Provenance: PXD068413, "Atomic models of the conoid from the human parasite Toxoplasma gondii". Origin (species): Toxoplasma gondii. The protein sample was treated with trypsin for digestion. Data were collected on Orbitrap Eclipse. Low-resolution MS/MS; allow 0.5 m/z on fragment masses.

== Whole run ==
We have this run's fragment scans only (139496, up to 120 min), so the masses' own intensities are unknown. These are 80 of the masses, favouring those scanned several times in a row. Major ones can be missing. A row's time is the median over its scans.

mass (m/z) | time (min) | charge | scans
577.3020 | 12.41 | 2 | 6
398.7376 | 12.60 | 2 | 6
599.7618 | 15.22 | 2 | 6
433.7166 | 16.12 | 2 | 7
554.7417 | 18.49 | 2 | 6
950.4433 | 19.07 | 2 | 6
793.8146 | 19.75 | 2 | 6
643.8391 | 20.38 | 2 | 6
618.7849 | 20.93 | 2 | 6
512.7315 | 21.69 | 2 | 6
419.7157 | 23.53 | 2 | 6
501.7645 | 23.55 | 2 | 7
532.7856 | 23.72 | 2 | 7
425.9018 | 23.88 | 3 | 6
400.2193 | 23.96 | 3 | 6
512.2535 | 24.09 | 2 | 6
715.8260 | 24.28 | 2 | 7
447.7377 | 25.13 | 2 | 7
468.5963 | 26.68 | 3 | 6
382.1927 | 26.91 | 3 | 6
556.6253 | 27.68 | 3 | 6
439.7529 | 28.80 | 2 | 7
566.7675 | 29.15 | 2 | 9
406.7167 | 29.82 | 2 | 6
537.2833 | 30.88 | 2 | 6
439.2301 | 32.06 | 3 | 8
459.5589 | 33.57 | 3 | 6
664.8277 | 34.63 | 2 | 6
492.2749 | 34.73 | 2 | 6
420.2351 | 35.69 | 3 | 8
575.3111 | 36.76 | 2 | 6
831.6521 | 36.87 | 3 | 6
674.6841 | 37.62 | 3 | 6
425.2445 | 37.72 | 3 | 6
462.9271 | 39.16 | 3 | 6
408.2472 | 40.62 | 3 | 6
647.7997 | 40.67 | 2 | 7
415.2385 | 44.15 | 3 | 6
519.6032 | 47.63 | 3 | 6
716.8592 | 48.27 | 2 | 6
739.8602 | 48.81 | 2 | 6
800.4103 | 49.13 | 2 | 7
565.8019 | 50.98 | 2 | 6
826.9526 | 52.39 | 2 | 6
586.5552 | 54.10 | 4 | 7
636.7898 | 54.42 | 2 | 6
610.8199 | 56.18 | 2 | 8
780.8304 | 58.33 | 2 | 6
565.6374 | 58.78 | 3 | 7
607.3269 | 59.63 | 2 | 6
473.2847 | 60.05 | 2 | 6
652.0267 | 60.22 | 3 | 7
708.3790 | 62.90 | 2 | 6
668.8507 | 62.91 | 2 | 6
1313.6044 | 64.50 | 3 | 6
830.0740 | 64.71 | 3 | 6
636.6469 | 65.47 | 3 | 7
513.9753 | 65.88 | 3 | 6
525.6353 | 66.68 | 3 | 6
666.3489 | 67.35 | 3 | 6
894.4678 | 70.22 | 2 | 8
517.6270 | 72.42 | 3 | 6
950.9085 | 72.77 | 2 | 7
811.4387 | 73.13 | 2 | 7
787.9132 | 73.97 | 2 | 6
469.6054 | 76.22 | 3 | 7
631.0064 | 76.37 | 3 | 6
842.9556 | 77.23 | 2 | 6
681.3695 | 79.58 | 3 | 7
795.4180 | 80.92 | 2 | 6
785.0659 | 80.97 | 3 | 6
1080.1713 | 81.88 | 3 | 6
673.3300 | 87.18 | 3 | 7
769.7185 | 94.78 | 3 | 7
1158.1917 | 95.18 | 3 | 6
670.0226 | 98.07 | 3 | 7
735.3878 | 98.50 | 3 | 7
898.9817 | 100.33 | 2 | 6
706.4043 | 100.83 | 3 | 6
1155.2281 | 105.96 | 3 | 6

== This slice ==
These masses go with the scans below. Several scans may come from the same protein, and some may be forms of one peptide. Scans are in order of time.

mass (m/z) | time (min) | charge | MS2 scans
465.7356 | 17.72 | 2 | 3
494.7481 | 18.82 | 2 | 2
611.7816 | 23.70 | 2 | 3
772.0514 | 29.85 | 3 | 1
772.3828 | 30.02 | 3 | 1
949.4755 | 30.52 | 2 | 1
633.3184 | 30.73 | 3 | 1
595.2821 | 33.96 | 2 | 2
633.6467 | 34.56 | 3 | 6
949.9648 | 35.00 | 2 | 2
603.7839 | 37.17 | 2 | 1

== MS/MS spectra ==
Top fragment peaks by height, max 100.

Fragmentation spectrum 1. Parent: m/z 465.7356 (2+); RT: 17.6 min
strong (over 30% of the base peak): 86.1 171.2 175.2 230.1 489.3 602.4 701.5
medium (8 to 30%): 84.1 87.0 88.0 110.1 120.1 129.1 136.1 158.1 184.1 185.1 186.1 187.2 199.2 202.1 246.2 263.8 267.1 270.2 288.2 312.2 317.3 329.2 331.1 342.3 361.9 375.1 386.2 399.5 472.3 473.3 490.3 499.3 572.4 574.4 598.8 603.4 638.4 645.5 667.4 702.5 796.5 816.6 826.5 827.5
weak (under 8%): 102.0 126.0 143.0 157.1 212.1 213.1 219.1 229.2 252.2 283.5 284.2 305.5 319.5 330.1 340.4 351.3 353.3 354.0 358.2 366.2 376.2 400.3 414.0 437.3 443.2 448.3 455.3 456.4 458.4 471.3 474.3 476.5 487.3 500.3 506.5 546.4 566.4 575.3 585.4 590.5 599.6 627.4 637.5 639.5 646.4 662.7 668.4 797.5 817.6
Annotated peaks: y(1)+ +R 175.2; y(2)+ +A 246.2; y(3)+ +E 375.1; y(4)+ +N 489.3; y(5)+ +L 602.4; y(6)+ +V 701.5; y(7)+ +D 816.6; b(2)+ +ND 230.1; b(3)+ +V 329.2; y(2)-NH3+ 229.2; y(3)-NH3+ 358.2; y(4)-H2O+ 471.3; y(4)-NH3+ 472.3; y(5)-NH3+ 585.4; b(2)-H2O+ 212.1; b(3)-NH3+ 312.2; b(6)-H2O+ 667.4; a(2)+ 202.1; imm. L/I 86.1; y(4)+ isotope 490.3; y(5)+ isotope 603.4; y(6)+ isotope 702.5; y(7)+ isotope 817.6
ID: NDVLNEAR (prob. 99%)

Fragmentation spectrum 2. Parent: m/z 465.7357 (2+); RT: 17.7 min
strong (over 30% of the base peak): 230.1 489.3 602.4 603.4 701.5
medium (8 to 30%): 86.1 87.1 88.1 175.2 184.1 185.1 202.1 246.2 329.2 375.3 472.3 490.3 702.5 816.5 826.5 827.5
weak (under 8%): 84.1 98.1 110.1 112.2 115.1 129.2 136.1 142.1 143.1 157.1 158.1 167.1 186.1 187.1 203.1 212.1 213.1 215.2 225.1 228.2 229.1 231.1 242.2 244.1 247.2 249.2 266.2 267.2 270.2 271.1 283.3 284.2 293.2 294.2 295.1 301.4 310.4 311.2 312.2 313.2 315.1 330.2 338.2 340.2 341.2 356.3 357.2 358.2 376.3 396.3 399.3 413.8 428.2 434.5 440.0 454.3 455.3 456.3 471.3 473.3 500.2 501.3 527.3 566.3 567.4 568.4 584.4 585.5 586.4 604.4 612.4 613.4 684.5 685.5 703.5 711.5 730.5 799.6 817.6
The same precursor as scan 1 and at about the same time. The peaks in common include scan 1's b(3)+, y(1)+, y(2)+, y(3)+, y(4)+, y(5)+, y(6)+ and y(7)+.
Annotated peaks: y(1)+ +R 175.2; y(2)+ +A 246.2; y(3)+ +E 375.3; y(4)+ +N 489.3; y(5)+ +L 602.4; y(6)+ +V 701.5; y(7)+ +D 816.5; b(2)+ +ND 230.1; b(3)+ +V 329.2; y(1)-H2O+ 157.1; y(2)-H2O+ 228.2; y(2)-NH3+ 229.1; y(3)-H2O+ 357.2; y(4)-NH3+ 472.3; y(5)-NH3+ 585.5; b(2)-H2O+ 212.1; b(2)-NH3+ 213.1; b(3)-H2O+ 311.2; b(3)-NH3+ 312.2; a(1)+ 87.1; a(2)+ 202.1; imm. L/I 86.1; y(3)+ isotope 376.3; y(4)-NH3+ isotope 473.3; y(4)+ isotope 490.3; y(5)-NH3+ isotope 586.4; y(5)+ isotope 603.4; y(6)+ isotope 702.5; y(7)+ isotope 817.6
ID: NDVLNEAR (prob. 99%)

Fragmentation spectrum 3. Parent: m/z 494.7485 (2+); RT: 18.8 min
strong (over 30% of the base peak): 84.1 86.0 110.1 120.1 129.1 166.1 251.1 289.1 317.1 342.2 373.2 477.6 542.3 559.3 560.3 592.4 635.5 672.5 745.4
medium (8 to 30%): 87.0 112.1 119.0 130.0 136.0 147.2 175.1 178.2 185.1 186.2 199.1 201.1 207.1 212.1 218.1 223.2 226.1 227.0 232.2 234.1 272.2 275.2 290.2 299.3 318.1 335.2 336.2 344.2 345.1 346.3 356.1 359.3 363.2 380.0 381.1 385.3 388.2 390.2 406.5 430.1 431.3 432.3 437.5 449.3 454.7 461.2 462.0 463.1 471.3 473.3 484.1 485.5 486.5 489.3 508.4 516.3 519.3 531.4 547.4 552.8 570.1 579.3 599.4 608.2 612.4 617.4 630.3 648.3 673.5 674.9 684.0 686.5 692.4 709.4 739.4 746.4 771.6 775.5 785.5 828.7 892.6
Annotated peaks: y(1)+ +R 175.1; y(5)+ 559.3; y(6)+ +L 672.5; y(7)+ +V 771.6; y(8)+ +G 828.7; b(2)+ +C[Carbamidomethyl]G 218.1; b(3)+ +V 317.1; b(4)+ +L 430.1; a(3)+ 289.1; imm. L/I 86.0; y(5)+ isotope 560.3; y(6)+ isotope 673.5
ID: C[Carbamidomethyl]GVLPASER (prob. 98%)

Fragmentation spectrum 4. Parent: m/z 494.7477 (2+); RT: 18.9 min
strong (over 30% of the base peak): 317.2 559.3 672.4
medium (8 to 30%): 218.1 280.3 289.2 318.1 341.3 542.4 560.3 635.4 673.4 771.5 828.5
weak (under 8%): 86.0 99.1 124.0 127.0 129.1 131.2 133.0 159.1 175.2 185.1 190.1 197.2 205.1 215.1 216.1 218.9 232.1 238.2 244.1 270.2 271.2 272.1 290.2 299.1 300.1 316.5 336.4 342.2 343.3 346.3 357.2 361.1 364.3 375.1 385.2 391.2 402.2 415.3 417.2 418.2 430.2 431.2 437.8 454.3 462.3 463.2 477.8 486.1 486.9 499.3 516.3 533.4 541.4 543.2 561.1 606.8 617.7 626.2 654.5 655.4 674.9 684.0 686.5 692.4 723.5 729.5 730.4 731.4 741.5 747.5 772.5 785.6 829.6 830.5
The same precursor as scan 3 and at about the same time. The peaks in common include scan 3's b(2)+, b(3)+, b(4)+, y(1)+, y(5)+, y(6)+, y(7)+ and y(8)+.
Annotated peaks: y(1)+ +R 175.2; y(3)+ +SE 391.2; y(4)+ +A 462.3; y(5)+ +P 559.3; y(5)++ 280.3; y(6)+ +L 672.4; y(7)+ +V 771.5; y(8)+ +G 828.5; b(2)+ +C[Carbamidomethyl]G 218.1; b(3)+ +V 317.2; b(4)+ +L 430.2; y(5)-H2O+ 541.4; y(5)-NH3+ 542.4; a(2)+ 190.1; a(3)+ 289.2; y(4)+ isotope 463.2; y(5)-NH3+ isotope 543.2; y(5)+ isotope 560.3; y(6)+ isotope 673.4; y(7)+ isotope 772.5; y(8)+ isotope 829.6
ID: C[Carbamidomethyl]GVLPASER (prob. 99%)

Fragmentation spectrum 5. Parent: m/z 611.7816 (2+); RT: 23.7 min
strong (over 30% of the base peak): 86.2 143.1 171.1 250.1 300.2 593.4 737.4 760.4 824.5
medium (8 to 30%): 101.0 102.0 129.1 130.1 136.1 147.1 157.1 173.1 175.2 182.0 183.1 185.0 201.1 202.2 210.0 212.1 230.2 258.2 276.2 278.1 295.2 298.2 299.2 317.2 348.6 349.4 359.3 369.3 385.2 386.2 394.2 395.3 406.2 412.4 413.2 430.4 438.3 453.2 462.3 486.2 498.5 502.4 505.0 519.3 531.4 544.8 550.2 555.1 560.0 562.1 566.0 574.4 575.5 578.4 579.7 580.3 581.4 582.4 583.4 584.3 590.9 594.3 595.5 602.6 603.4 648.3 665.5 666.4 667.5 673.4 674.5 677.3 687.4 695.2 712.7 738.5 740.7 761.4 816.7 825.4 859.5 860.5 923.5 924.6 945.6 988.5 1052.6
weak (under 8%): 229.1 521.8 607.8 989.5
Annotated peaks: y(1)+ +R 175.2; y(3)+ +PS 359.3; y(4)+ +C[Carbamidomethyl] 519.3; y(5)+ +M[Oxidation] 666.4; y(6)+ +A 737.4; y(7)+ +S 824.5; y(8)+ +V 923.5; y(9)+ +E 1052.6; b(2)+ +GI 171.1; b(3)+ +E 300.2; b(5)+ +VS 486.2; a(2)+ 143.1; imm. L/I 86.2; y(5)+ isotope 667.5; y(6)+ isotope 738.5; y(7)+ isotope 825.4; y(8)+ isotope 924.6
ID: GIEVSAM[Oxidation]C[Carbamidomethyl]PSR (prob. 99%)

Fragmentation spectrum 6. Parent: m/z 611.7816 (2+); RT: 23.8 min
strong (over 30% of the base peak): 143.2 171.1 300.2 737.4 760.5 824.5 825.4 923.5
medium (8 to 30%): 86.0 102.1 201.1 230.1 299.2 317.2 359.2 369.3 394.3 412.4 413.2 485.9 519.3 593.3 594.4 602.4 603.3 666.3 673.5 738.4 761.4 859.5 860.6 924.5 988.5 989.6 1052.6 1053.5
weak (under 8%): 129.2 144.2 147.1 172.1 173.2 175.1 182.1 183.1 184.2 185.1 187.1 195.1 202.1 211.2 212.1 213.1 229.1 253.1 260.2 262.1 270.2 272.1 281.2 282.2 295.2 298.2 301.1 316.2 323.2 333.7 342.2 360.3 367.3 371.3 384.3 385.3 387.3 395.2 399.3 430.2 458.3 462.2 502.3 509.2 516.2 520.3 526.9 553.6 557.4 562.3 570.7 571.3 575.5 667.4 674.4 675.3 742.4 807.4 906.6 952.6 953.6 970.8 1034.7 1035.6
The same precursor as scan 5 and at about the same time. Shared peaks include that scan's y(1)+, y(3)+, y(4)+, y(5)+, y(6)+, y(7)+, y(8)+ and y(9)+.
Annotated peaks: y(1)+ +R 175.1; y(3)+ +PS 359.2; y(4)+ +C[Carbamidomethyl] 519.3; y(5)+ +M[Oxidation] 666.3; y(6)+ +A 737.4; y(6)++ 369.3; y(7)+ +S 824.5; y(8)+ +V 923.5; y(9)+ +E 1052.6; b(2)+ +GI 171.1; b(3)+ +E 300.2; b(4)+ +V 399.3; b(6)+ +SA 557.4; y(3)-NH3+ 342.2; y(4)-NH3+ 502.3; y(7)-NH3+ 807.4; a(2)+ 143.2; a(3)+ 272.1; a(4)+ 371.3; imm. L/I 86.0; y(3)+ isotope 360.3; y(4)+ isotope 520.3; y(5)+ isotope 667.4; y(6)+ isotope 738.4; y(7)+ isotope 825.4; y(8)+ isotope 924.5; y(9)+ isotope 1053.5
ID: GIEVSAM[Oxidation]C[Carbamidomethyl]PSR (prob. 99%)

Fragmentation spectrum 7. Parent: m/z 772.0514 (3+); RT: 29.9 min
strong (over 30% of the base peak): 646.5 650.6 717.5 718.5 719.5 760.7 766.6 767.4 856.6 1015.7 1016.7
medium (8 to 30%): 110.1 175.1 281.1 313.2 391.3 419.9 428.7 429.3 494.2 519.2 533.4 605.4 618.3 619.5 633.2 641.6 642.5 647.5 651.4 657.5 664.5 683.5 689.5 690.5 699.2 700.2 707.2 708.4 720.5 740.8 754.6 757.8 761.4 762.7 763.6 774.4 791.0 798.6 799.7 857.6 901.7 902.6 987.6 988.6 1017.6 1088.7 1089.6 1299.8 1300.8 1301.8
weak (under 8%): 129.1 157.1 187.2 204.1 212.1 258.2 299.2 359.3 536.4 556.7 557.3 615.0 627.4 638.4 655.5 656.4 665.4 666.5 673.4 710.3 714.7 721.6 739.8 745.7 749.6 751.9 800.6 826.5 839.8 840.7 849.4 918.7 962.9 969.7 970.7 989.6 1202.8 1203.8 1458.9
Annotated peaks: y(1)+ +R 175.1; y(4)+ +QSE 519.2; y(5)+ +V 618.3; y(6)+ +T 719.5; y(7)+ +H 856.6; y(8)+ +M 987.6; y(9)+ +T 1088.7; y(10)+ +N 1202.8; y(11)+ +P 1299.8; y(11)++ 650.6; y(14)++ +PSN 799.7; b(5)+ 533.4; b(6)+ +L 646.5; b(7)+ +A 717.5; b(7)++ 359.3; b(9)+ +PS 901.7; b(10)+ +N 1015.7; b(13)++ +PNT 664.5; b(14)+ +M 1458.9; b(15)++ +H 798.6; y(1)-H2O+ 157.1; y(8)-H2O+ 969.7; y(11)-H2O++ 641.6; b(13)-H2O++ 655.5; a(1)+ 129.1; a(7)+ 689.5; y(3)+ or b(3)+ 391.3; imm. H 110.1; b(6)+ isotope 647.5; b(7)+ isotope 718.5; y(6)+ isotope 720.5; y(7)+ isotope 857.6; b(9)+ isotope 902.6; y(8)+ isotope 988.6; b(10)+ isotope 1016.7; y(9)+ isotope 1089.6; y(10)+ isotope 1203.8; y(11)+ isotope 1300.8
ID: RYAAALAPSNPNTMHTVQSER (prob. 99%)

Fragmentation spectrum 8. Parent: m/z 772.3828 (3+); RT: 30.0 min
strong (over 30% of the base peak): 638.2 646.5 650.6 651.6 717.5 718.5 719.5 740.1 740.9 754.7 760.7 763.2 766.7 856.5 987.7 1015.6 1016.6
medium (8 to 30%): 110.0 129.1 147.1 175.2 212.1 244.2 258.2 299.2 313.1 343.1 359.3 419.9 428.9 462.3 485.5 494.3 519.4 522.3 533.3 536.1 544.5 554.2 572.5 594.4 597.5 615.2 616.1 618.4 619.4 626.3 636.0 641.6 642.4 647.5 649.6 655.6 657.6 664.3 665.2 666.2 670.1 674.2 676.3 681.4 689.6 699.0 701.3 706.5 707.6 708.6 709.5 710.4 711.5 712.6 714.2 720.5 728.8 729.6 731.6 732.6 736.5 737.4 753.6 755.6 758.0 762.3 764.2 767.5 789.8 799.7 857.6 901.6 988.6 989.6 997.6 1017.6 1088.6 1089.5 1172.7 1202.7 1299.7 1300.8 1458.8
Annotated peaks: y(1)+ +R 175.2; y(4)+ +QSE 519.4; y(5)+ +V 618.4; y(6)+ +T 719.5; y(7)+ +H 856.5; y(8)+ +M 987.7; y(9)+ +T 1088.6; y(10)+ +N 1202.7; y(11)+ +P 1299.7; y(11)++ 650.6; y(12)++ +N 707.6; y(14)++ +PS 799.7; b(4)+ 462.3; b(6)+ +AL 646.5; b(7)+ +A 717.5; b(7)++ 359.3; b(9)+ +PS 901.6; b(10)+ +N 1015.6; b(14)+ 1458.8; b(13)-H2O++ 655.6; a(1)+ 129.1; b(6)+ isotope 647.5; b(7)+ isotope 718.5; y(6)+ isotope 720.5; y(7)+ isotope 857.6; y(8)+ isotope 988.6; y(11)+ isotope 1300.8
ID: RYAAALAPSNPNTMHTVQSER as its M+1 isotope (prob. 95%)

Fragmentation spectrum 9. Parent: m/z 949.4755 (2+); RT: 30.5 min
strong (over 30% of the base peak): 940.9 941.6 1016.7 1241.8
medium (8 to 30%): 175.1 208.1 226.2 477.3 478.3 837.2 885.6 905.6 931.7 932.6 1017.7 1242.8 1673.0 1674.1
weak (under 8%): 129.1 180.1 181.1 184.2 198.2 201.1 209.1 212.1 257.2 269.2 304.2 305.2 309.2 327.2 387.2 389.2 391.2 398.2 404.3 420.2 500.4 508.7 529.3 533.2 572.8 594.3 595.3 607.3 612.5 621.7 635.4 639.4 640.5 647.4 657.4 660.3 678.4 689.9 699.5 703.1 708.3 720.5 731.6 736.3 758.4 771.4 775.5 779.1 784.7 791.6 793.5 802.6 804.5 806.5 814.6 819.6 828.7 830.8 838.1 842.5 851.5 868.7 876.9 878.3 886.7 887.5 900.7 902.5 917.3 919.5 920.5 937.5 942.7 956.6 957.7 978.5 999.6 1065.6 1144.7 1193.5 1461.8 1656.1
Annotated peaks: y(1)+ +R 175.1; y(2)+ +E 304.2; y(3)+ +S 391.2; y(5)+ +ES 607.3; y(6)+ +L 720.5; y(7)+ +A 791.6; y(8)+ +Q 919.5; y(9)+ +P 1016.7; y(10)+ +K 1144.7; y(11)+ +P 1241.8; y(13)+ +GY 1461.8; y(15)+ +PN 1673.0; y(15)++ 837.2; y(16)++ +P 885.6; b(2)+ +QP 226.2; b(6)+ 657.4; y(8)-NH3+ 902.5; y(9)-NH3+ 999.6; b(2)-H2O+ 208.1; b(5)-NH3+ 477.3; b(6)-H2O+ 639.4; b(6)-NH3+ 640.5; precursor-H2O++ 940.9; y(9)+ isotope 1017.7; y(11)+ isotope 1242.8; y(15)+ isotope 1674.1
ID: QPPNGYPKPQALESSER (prob. 99%)

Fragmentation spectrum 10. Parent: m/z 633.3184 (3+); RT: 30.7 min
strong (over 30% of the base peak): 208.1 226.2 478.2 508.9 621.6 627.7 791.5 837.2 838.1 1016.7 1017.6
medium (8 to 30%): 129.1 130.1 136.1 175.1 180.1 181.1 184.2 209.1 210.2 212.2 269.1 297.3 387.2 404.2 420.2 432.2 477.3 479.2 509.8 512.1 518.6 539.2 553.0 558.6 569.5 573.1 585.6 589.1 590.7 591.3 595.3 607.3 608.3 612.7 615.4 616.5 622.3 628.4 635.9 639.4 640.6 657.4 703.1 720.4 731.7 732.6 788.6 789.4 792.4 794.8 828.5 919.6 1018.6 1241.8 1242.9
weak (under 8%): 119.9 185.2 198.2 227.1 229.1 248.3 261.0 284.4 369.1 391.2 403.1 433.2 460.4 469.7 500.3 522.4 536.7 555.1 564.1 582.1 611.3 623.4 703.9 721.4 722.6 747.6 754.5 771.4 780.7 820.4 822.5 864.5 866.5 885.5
The same neutral mass as scan 9, at another charge and at about the same time. Shared peaks include that scan's y(5)+, y(6)+, y(7)+, y(8)+, y(9)+, y(11)+, y(15)++ and y(16)++.
Annotated peaks: y(1)+ +R 175.1; y(3)+ +SE 391.2; y(4)+ +S 478.2; y(5)+ +E 607.3; y(6)+ +L 720.4; y(7)+ +A 791.5; y(8)+ +Q 919.6; y(9)+ +P 1016.7; y(9)++ 508.9; y(10)++ +K 573.1; y(11)+ +P 1241.8; y(11)++ 621.6; y(12)++ +Y 703.1; y(13)++ +G 731.7; y(14)++ +N 788.6; y(15)++ +P 837.2; y(15)+++ 558.6; y(16)++ +P 885.5; b(2)+ +QP 226.2; b(6)+ 657.4; y(13)-H2O++ 722.6; b(2)-H2O+ 208.1; b(5)-NH3+ 477.3; b(6)-H2O+ 639.4; b(8)-H2O+ 864.5; a(2)+ 198.2; precursor-H2O+++ 627.7; imm. Y 136.1; y(4)+ isotope 479.2; y(6)+ isotope 721.4; y(7)+ isotope 792.4; y(9)+ isotope 1017.6; y(11)+ isotope 1242.9
ID: QPPNGYPKPQALESSER (prob. 99%)

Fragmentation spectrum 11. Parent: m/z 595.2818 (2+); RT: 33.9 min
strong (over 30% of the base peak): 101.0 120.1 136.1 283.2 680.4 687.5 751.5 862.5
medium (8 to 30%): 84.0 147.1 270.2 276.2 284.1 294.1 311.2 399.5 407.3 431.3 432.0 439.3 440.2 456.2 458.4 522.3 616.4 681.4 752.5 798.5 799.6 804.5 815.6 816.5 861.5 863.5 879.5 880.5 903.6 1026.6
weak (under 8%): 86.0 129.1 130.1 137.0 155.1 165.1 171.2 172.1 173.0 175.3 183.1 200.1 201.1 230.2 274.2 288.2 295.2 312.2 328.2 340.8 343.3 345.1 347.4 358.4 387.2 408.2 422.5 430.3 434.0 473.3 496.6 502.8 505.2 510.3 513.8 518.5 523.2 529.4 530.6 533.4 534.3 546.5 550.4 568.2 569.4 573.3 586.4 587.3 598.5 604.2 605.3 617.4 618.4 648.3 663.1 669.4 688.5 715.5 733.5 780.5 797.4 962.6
Annotated peaks: y(1)+ +K 147.1; y(2)+ +M[Oxidation] 294.1; y(3)+ +L 407.3; y(4)+ +D 522.3; y(6)+ +SA 680.4; y(7)+ +A 751.5; y(8)+ +Q 879.5; y(9)+ +F 1026.6; b(2)+ +YF 311.2; b(3)+ +Q 439.3; b(4)+ +A 510.3; y(2)-H2O+ 276.2; y(7)-H2O+ 733.5; y(8)-H2O+ 861.5; y(8)-H2O++ 431.3; a(2)+ 283.2; imm. F 120.1; y(3)+ isotope 408.2; y(4)+ isotope 523.2; y(6)+ isotope 681.4; y(7)+ isotope 752.5; y(8)+ isotope 880.5
ID: YFQASADLM[Oxidation]K (prob. 99%)

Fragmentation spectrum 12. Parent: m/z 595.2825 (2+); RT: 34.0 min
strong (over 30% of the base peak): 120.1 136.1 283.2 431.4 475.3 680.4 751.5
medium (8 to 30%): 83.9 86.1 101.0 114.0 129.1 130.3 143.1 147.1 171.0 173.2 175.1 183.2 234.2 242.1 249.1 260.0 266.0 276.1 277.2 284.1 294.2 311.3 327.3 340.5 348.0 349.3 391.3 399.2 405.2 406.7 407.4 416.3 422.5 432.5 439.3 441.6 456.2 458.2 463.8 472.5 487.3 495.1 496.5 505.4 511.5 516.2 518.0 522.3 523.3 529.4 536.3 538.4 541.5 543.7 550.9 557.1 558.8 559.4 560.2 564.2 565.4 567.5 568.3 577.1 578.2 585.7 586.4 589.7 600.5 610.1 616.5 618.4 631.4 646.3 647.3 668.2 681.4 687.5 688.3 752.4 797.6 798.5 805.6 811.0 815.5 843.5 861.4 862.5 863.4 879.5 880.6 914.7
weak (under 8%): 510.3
Same precursor as scan 11 and at about the same time. Recurring here: scan 11's b(4)+, y(1)+, y(2)+, y(3)+, y(4)+, y(6)+, y(7)+ and y(8)+.
Annotated peaks: y(1)+ +K 147.1; y(2)+ +M[Oxidation] 294.2; y(3)+ +L 407.4; y(4)+ +D 522.3; y(6)+ +SA 680.4; y(7)+ +A 751.5; y(8)+ +Q 879.5; b(2)+ +YF 311.3; b(3)+ +Q 439.3; b(4)+ +A 510.3; b(6)+ +SA 668.2; y(1)-H2O+ 129.1; y(8)-H2O++ 431.4; a(2)+ 283.2; precursor-H2O++ 586.4; imm. L/I 86.1; imm. F 120.1; y(4)+ isotope 523.3; y(6)+ isotope 681.4; y(7)+ isotope 752.4; y(8)+ isotope 880.6
ID: YFQASADLM[Oxidation]K (prob. 99%)

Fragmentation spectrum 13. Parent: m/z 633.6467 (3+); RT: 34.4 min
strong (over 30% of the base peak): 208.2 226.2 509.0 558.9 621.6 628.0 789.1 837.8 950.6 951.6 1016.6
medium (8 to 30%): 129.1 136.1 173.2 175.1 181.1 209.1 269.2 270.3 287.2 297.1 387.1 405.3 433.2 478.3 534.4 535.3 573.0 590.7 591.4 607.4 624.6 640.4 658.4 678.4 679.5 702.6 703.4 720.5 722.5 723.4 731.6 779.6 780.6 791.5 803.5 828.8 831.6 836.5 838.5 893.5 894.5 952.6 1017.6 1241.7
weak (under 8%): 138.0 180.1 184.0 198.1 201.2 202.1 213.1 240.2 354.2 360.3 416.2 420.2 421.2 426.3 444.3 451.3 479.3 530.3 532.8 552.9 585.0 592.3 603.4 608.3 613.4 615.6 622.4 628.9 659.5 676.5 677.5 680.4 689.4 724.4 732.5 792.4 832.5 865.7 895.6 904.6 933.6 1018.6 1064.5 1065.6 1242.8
Compared with scan 9, this peptide measures about 0.98 Da heavier. Shared peaks include that scan's b(2)+, y(1)+, y(5)+, y(6)+, y(7)+, y(9)+ and y(11)+.
Annotated peaks: y(1)+ +R 175.1; y(4)+ +SSE 478.3; y(5)+ +E 607.4; y(6)+ +L 720.5; y(7)+ +A 791.5; y(9)+ +PQ 1016.6; y(9)++ 509.0; y(10)++ +K 573.0; y(11)+ +P 1241.7; y(11)++ 621.6; y(13)++ +GY 731.6; y(14)++ +N[Deamidated] 789.1; y(15)++ +P 837.8; y(15)+++ 558.9; b(2)+ +QP 226.2; b(6)+ 658.4; b(11)++ 590.7; y(2)-NH3+ 287.2; b(2)-H2O+ 208.2; b(4)-H2O+ 420.2; b(6)-H2O+ 640.4; b(8)-H2O++ 433.2; a(2)+ 198.1; precursor-H2O+++ 628.0; imm. Y 136.1; y(4)+ isotope 479.3; y(5)+ isotope 608.3; y(7)+ isotope 792.4; y(9)+ isotope 1017.6; y(11)+ isotope 1242.8
ID: QPPN[Deamidated]GYPKPQALESSER (prob. 90%)

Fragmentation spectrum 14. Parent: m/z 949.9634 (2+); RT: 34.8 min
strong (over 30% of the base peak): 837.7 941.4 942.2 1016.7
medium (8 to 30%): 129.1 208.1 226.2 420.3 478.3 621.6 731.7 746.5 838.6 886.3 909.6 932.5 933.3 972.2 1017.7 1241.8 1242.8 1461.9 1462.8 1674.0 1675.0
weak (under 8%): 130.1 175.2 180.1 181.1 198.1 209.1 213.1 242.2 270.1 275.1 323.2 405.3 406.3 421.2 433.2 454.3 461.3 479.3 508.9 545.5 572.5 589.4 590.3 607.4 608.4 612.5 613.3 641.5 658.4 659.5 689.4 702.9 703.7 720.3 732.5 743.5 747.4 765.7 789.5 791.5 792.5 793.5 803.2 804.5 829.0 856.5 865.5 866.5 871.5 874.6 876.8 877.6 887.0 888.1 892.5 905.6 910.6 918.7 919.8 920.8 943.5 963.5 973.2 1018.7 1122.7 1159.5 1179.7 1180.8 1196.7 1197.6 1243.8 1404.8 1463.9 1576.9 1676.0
Same neutral mass as scan 13, at another charge and at about the same time. The peaks in common include scan 13's y(6)+, y(7)+, y(9)+, y(9)++, y(11)+, y(11)++, y(13)++ and y(15)++.
Annotated peaks: y(1)+ +R 175.2; y(5)+ 607.4; y(6)+ +L 720.3; y(7)+ +A 791.5; y(9)+ +PQ 1016.7; y(9)++ 508.9; y(11)+ +PK 1241.8; y(11)++ 621.6; y(13)+ +GY 1461.9; y(13)++ 731.7; y(14)+ +N[Deamidated] 1576.9; y(15)+ +P 1674.0; y(15)++ 837.7; y(16)++ +P 886.3; b(2)+ +QP 226.2; b(3)+ +P 323.2; b(6)+ +N[Deamidated]GY 658.4; b(11)+ 1179.7; y(4)-NH3+ 461.3; y(5)-H2O+ 589.4; b(2)-H2O+ 208.1; b(4)-H2O+ 420.3; b(8)-H2O+ 865.5; b(8)-NH3+ 866.5; b(9)-NH3+ 963.5; y(4)+ or b(5)-NH3+ 478.3; precursor-H2O++ 941.4; y(7)+ isotope 792.5; y(9)+ isotope 1017.7; b(11)+ isotope 1180.8; y(11)+ isotope 1242.8; y(13)+ isotope 1462.8; y(15)+ isotope 1675.0
ID: QPPN[Deamidated]GYPKPQALESSER (prob. 99%)

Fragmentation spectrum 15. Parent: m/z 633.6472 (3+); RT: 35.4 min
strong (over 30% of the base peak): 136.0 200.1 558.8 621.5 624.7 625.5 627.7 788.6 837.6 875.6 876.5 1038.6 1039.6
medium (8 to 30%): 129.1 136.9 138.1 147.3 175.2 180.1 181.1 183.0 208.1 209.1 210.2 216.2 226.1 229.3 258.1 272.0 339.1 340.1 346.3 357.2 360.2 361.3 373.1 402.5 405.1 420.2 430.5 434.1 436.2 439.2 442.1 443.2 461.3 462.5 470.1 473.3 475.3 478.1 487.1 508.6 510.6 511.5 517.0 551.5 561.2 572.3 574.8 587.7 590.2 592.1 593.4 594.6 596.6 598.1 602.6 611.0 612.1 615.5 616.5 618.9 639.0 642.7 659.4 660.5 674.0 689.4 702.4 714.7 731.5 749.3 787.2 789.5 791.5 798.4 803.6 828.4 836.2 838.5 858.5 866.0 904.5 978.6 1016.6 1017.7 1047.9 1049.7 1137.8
The same precursor as scan 13. Recurring here: that scan's b(2)+, y(1)+, y(7)+, y(9)+, y(11)++, y(13)++, y(15)++ and y(15)+++.
Annotated peaks: y(1)+ +R 175.2; y(7)+ 791.5; y(9)+ +PQ 1016.6; y(11)++ +PK 621.5; y(13)++ +GY 731.5; y(14)++ +N[Deamidated] 788.6; y(15)++ +P 837.6; y(15)+++ 558.8; b(2)+ +QP 226.1; b(15)++ 798.4; b(2)-H2O+ 208.1; b(4)-H2O+ 420.2; y(4)+ or b(5)-NH3+ 478.1; precursor-H2O+++ 627.7; imm. Y 136.0
ID: QPPN[Deamidated]GYPKPQALESSER (prob. 90%)

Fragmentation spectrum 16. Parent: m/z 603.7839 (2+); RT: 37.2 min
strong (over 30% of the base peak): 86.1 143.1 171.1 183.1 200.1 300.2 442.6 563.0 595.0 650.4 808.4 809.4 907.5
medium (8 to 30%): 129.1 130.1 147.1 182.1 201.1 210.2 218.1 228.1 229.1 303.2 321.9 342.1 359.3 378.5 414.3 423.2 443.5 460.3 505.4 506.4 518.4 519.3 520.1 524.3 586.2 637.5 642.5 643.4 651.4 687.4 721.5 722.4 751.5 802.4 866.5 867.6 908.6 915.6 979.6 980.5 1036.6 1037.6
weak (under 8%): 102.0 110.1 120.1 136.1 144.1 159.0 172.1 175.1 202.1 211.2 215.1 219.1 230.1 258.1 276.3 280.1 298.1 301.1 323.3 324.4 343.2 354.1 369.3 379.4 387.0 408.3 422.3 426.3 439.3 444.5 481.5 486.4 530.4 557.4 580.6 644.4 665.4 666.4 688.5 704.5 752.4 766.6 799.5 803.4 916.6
Relative to scan 5, this peptide measures about 16.00 Da lighter. Recurring here: scan 5's b(2)+, b(3)+, b(5)+, y(1)+, y(3)+ and y(4)+. Moved by the same mass: scan 5's y(5)+ to 650.4, y(6)+ to 721.5, y(7)+ to 808.4, y(8)+ to 907.5, y(9)+ to 1036.6.
Annotated peaks: y(1)+ +R 175.1; y(3)+ +PS 359.3; y(4)+ +C[Carbamidomethyl] 519.3; y(5)+ +M 650.4; y(6)+ +A 721.5; y(7)+ +S 808.4; y(8)+ +V 907.5; y(9)+ +E 1036.6; b(2)+ +GI 171.1; b(3)+ +E 300.2; b(5)+ +VS 486.4; b(6)+ +A 557.4; y(6)-NH3+ 704.5; a(2)+ 143.1; precursor-H2O++ 595.0; imm. L/I 86.1; y(5)+ isotope 651.4; y(6)+ isotope 722.4; y(7)+ isotope 809.4; y(8)+ isotope 908.6; y(9)+ isotope 1037.6
ID: GIEVSAMC[Carbamidomethyl]PSR (prob. 99%)

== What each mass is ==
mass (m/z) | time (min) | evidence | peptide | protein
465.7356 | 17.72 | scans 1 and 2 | NDVLNEAR | Sjogren's syndrome/scleroderma autoantigen 1 (Autoantigen p27) protein (S8GEK6)
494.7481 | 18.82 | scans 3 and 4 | C[Carbamidomethyl]GVLPASER | Sjogren's syndrome/scleroderma autoantigen 1 (Autoantigen p27) protein (S8GEK6)
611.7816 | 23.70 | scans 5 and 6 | GIEVSAM[Oxidation]C[Carbamidomethyl]PSR | Sjogren's syndrome/scleroderma autoantigen 1 (Autoantigen p27) protein (S8GEK6)
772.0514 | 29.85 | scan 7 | RYAAALAPSNPNTMHTVQSER | Sjogren's syndrome/scleroderma autoantigen 1 (Autoantigen p27) protein (S8GEK6)
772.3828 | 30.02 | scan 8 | RYAAALAPSNPNTMHTVQSER as its M+1 isotope | Sjogren's syndrome/scleroderma autoantigen 1 (Autoantigen p27) protein (S8GEK6)
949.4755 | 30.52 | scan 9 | QPPNGYPKPQALESSER | Sjogren's syndrome/scleroderma autoantigen 1 (Autoantigen p27) protein (S8GEK6)
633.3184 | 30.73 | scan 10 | QPPNGYPKPQALESSER | Sjogren's syndrome/scleroderma autoantigen 1 (Autoantigen p27) protein (S8GEK6)
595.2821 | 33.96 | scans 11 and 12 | YFQASADLM[Oxidation]K | Sjogren's syndrome/scleroderma autoantigen 1 (Autoantigen p27) protein (S8GEK6)
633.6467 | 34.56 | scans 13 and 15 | QPPN[Deamidated]GYPKPQALESSER | Sjogren's syndrome/scleroderma autoantigen 1 (Autoantigen p27) protein (S8GEK6)
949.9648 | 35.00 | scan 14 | QPPN[Deamidated]GYPKPQALESSER | Sjogren's syndrome/scleroderma autoantigen 1 (Autoantigen p27) protein (S8GEK6)
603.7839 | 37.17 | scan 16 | GIEVSAMC[Carbamidomethyl]PSR | Sjogren's syndrome/scleroderma autoantigen 1 (Autoantigen p27) protein (S8GEK6)

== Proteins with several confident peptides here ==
- Scans 1, 2, 3, 4, 5, 6, 7, 8, 9, 10, 11, 12, 13, 14, 15 and 16: 6 peptides of Sjogren's syndrome/scleroderma autoantigen 1 (Autoantigen p27) protein (TGME49_212260, S8GEK6). These scans cover residues 221-230, 239-264, 284-302 and 311-331 of its 351 residues.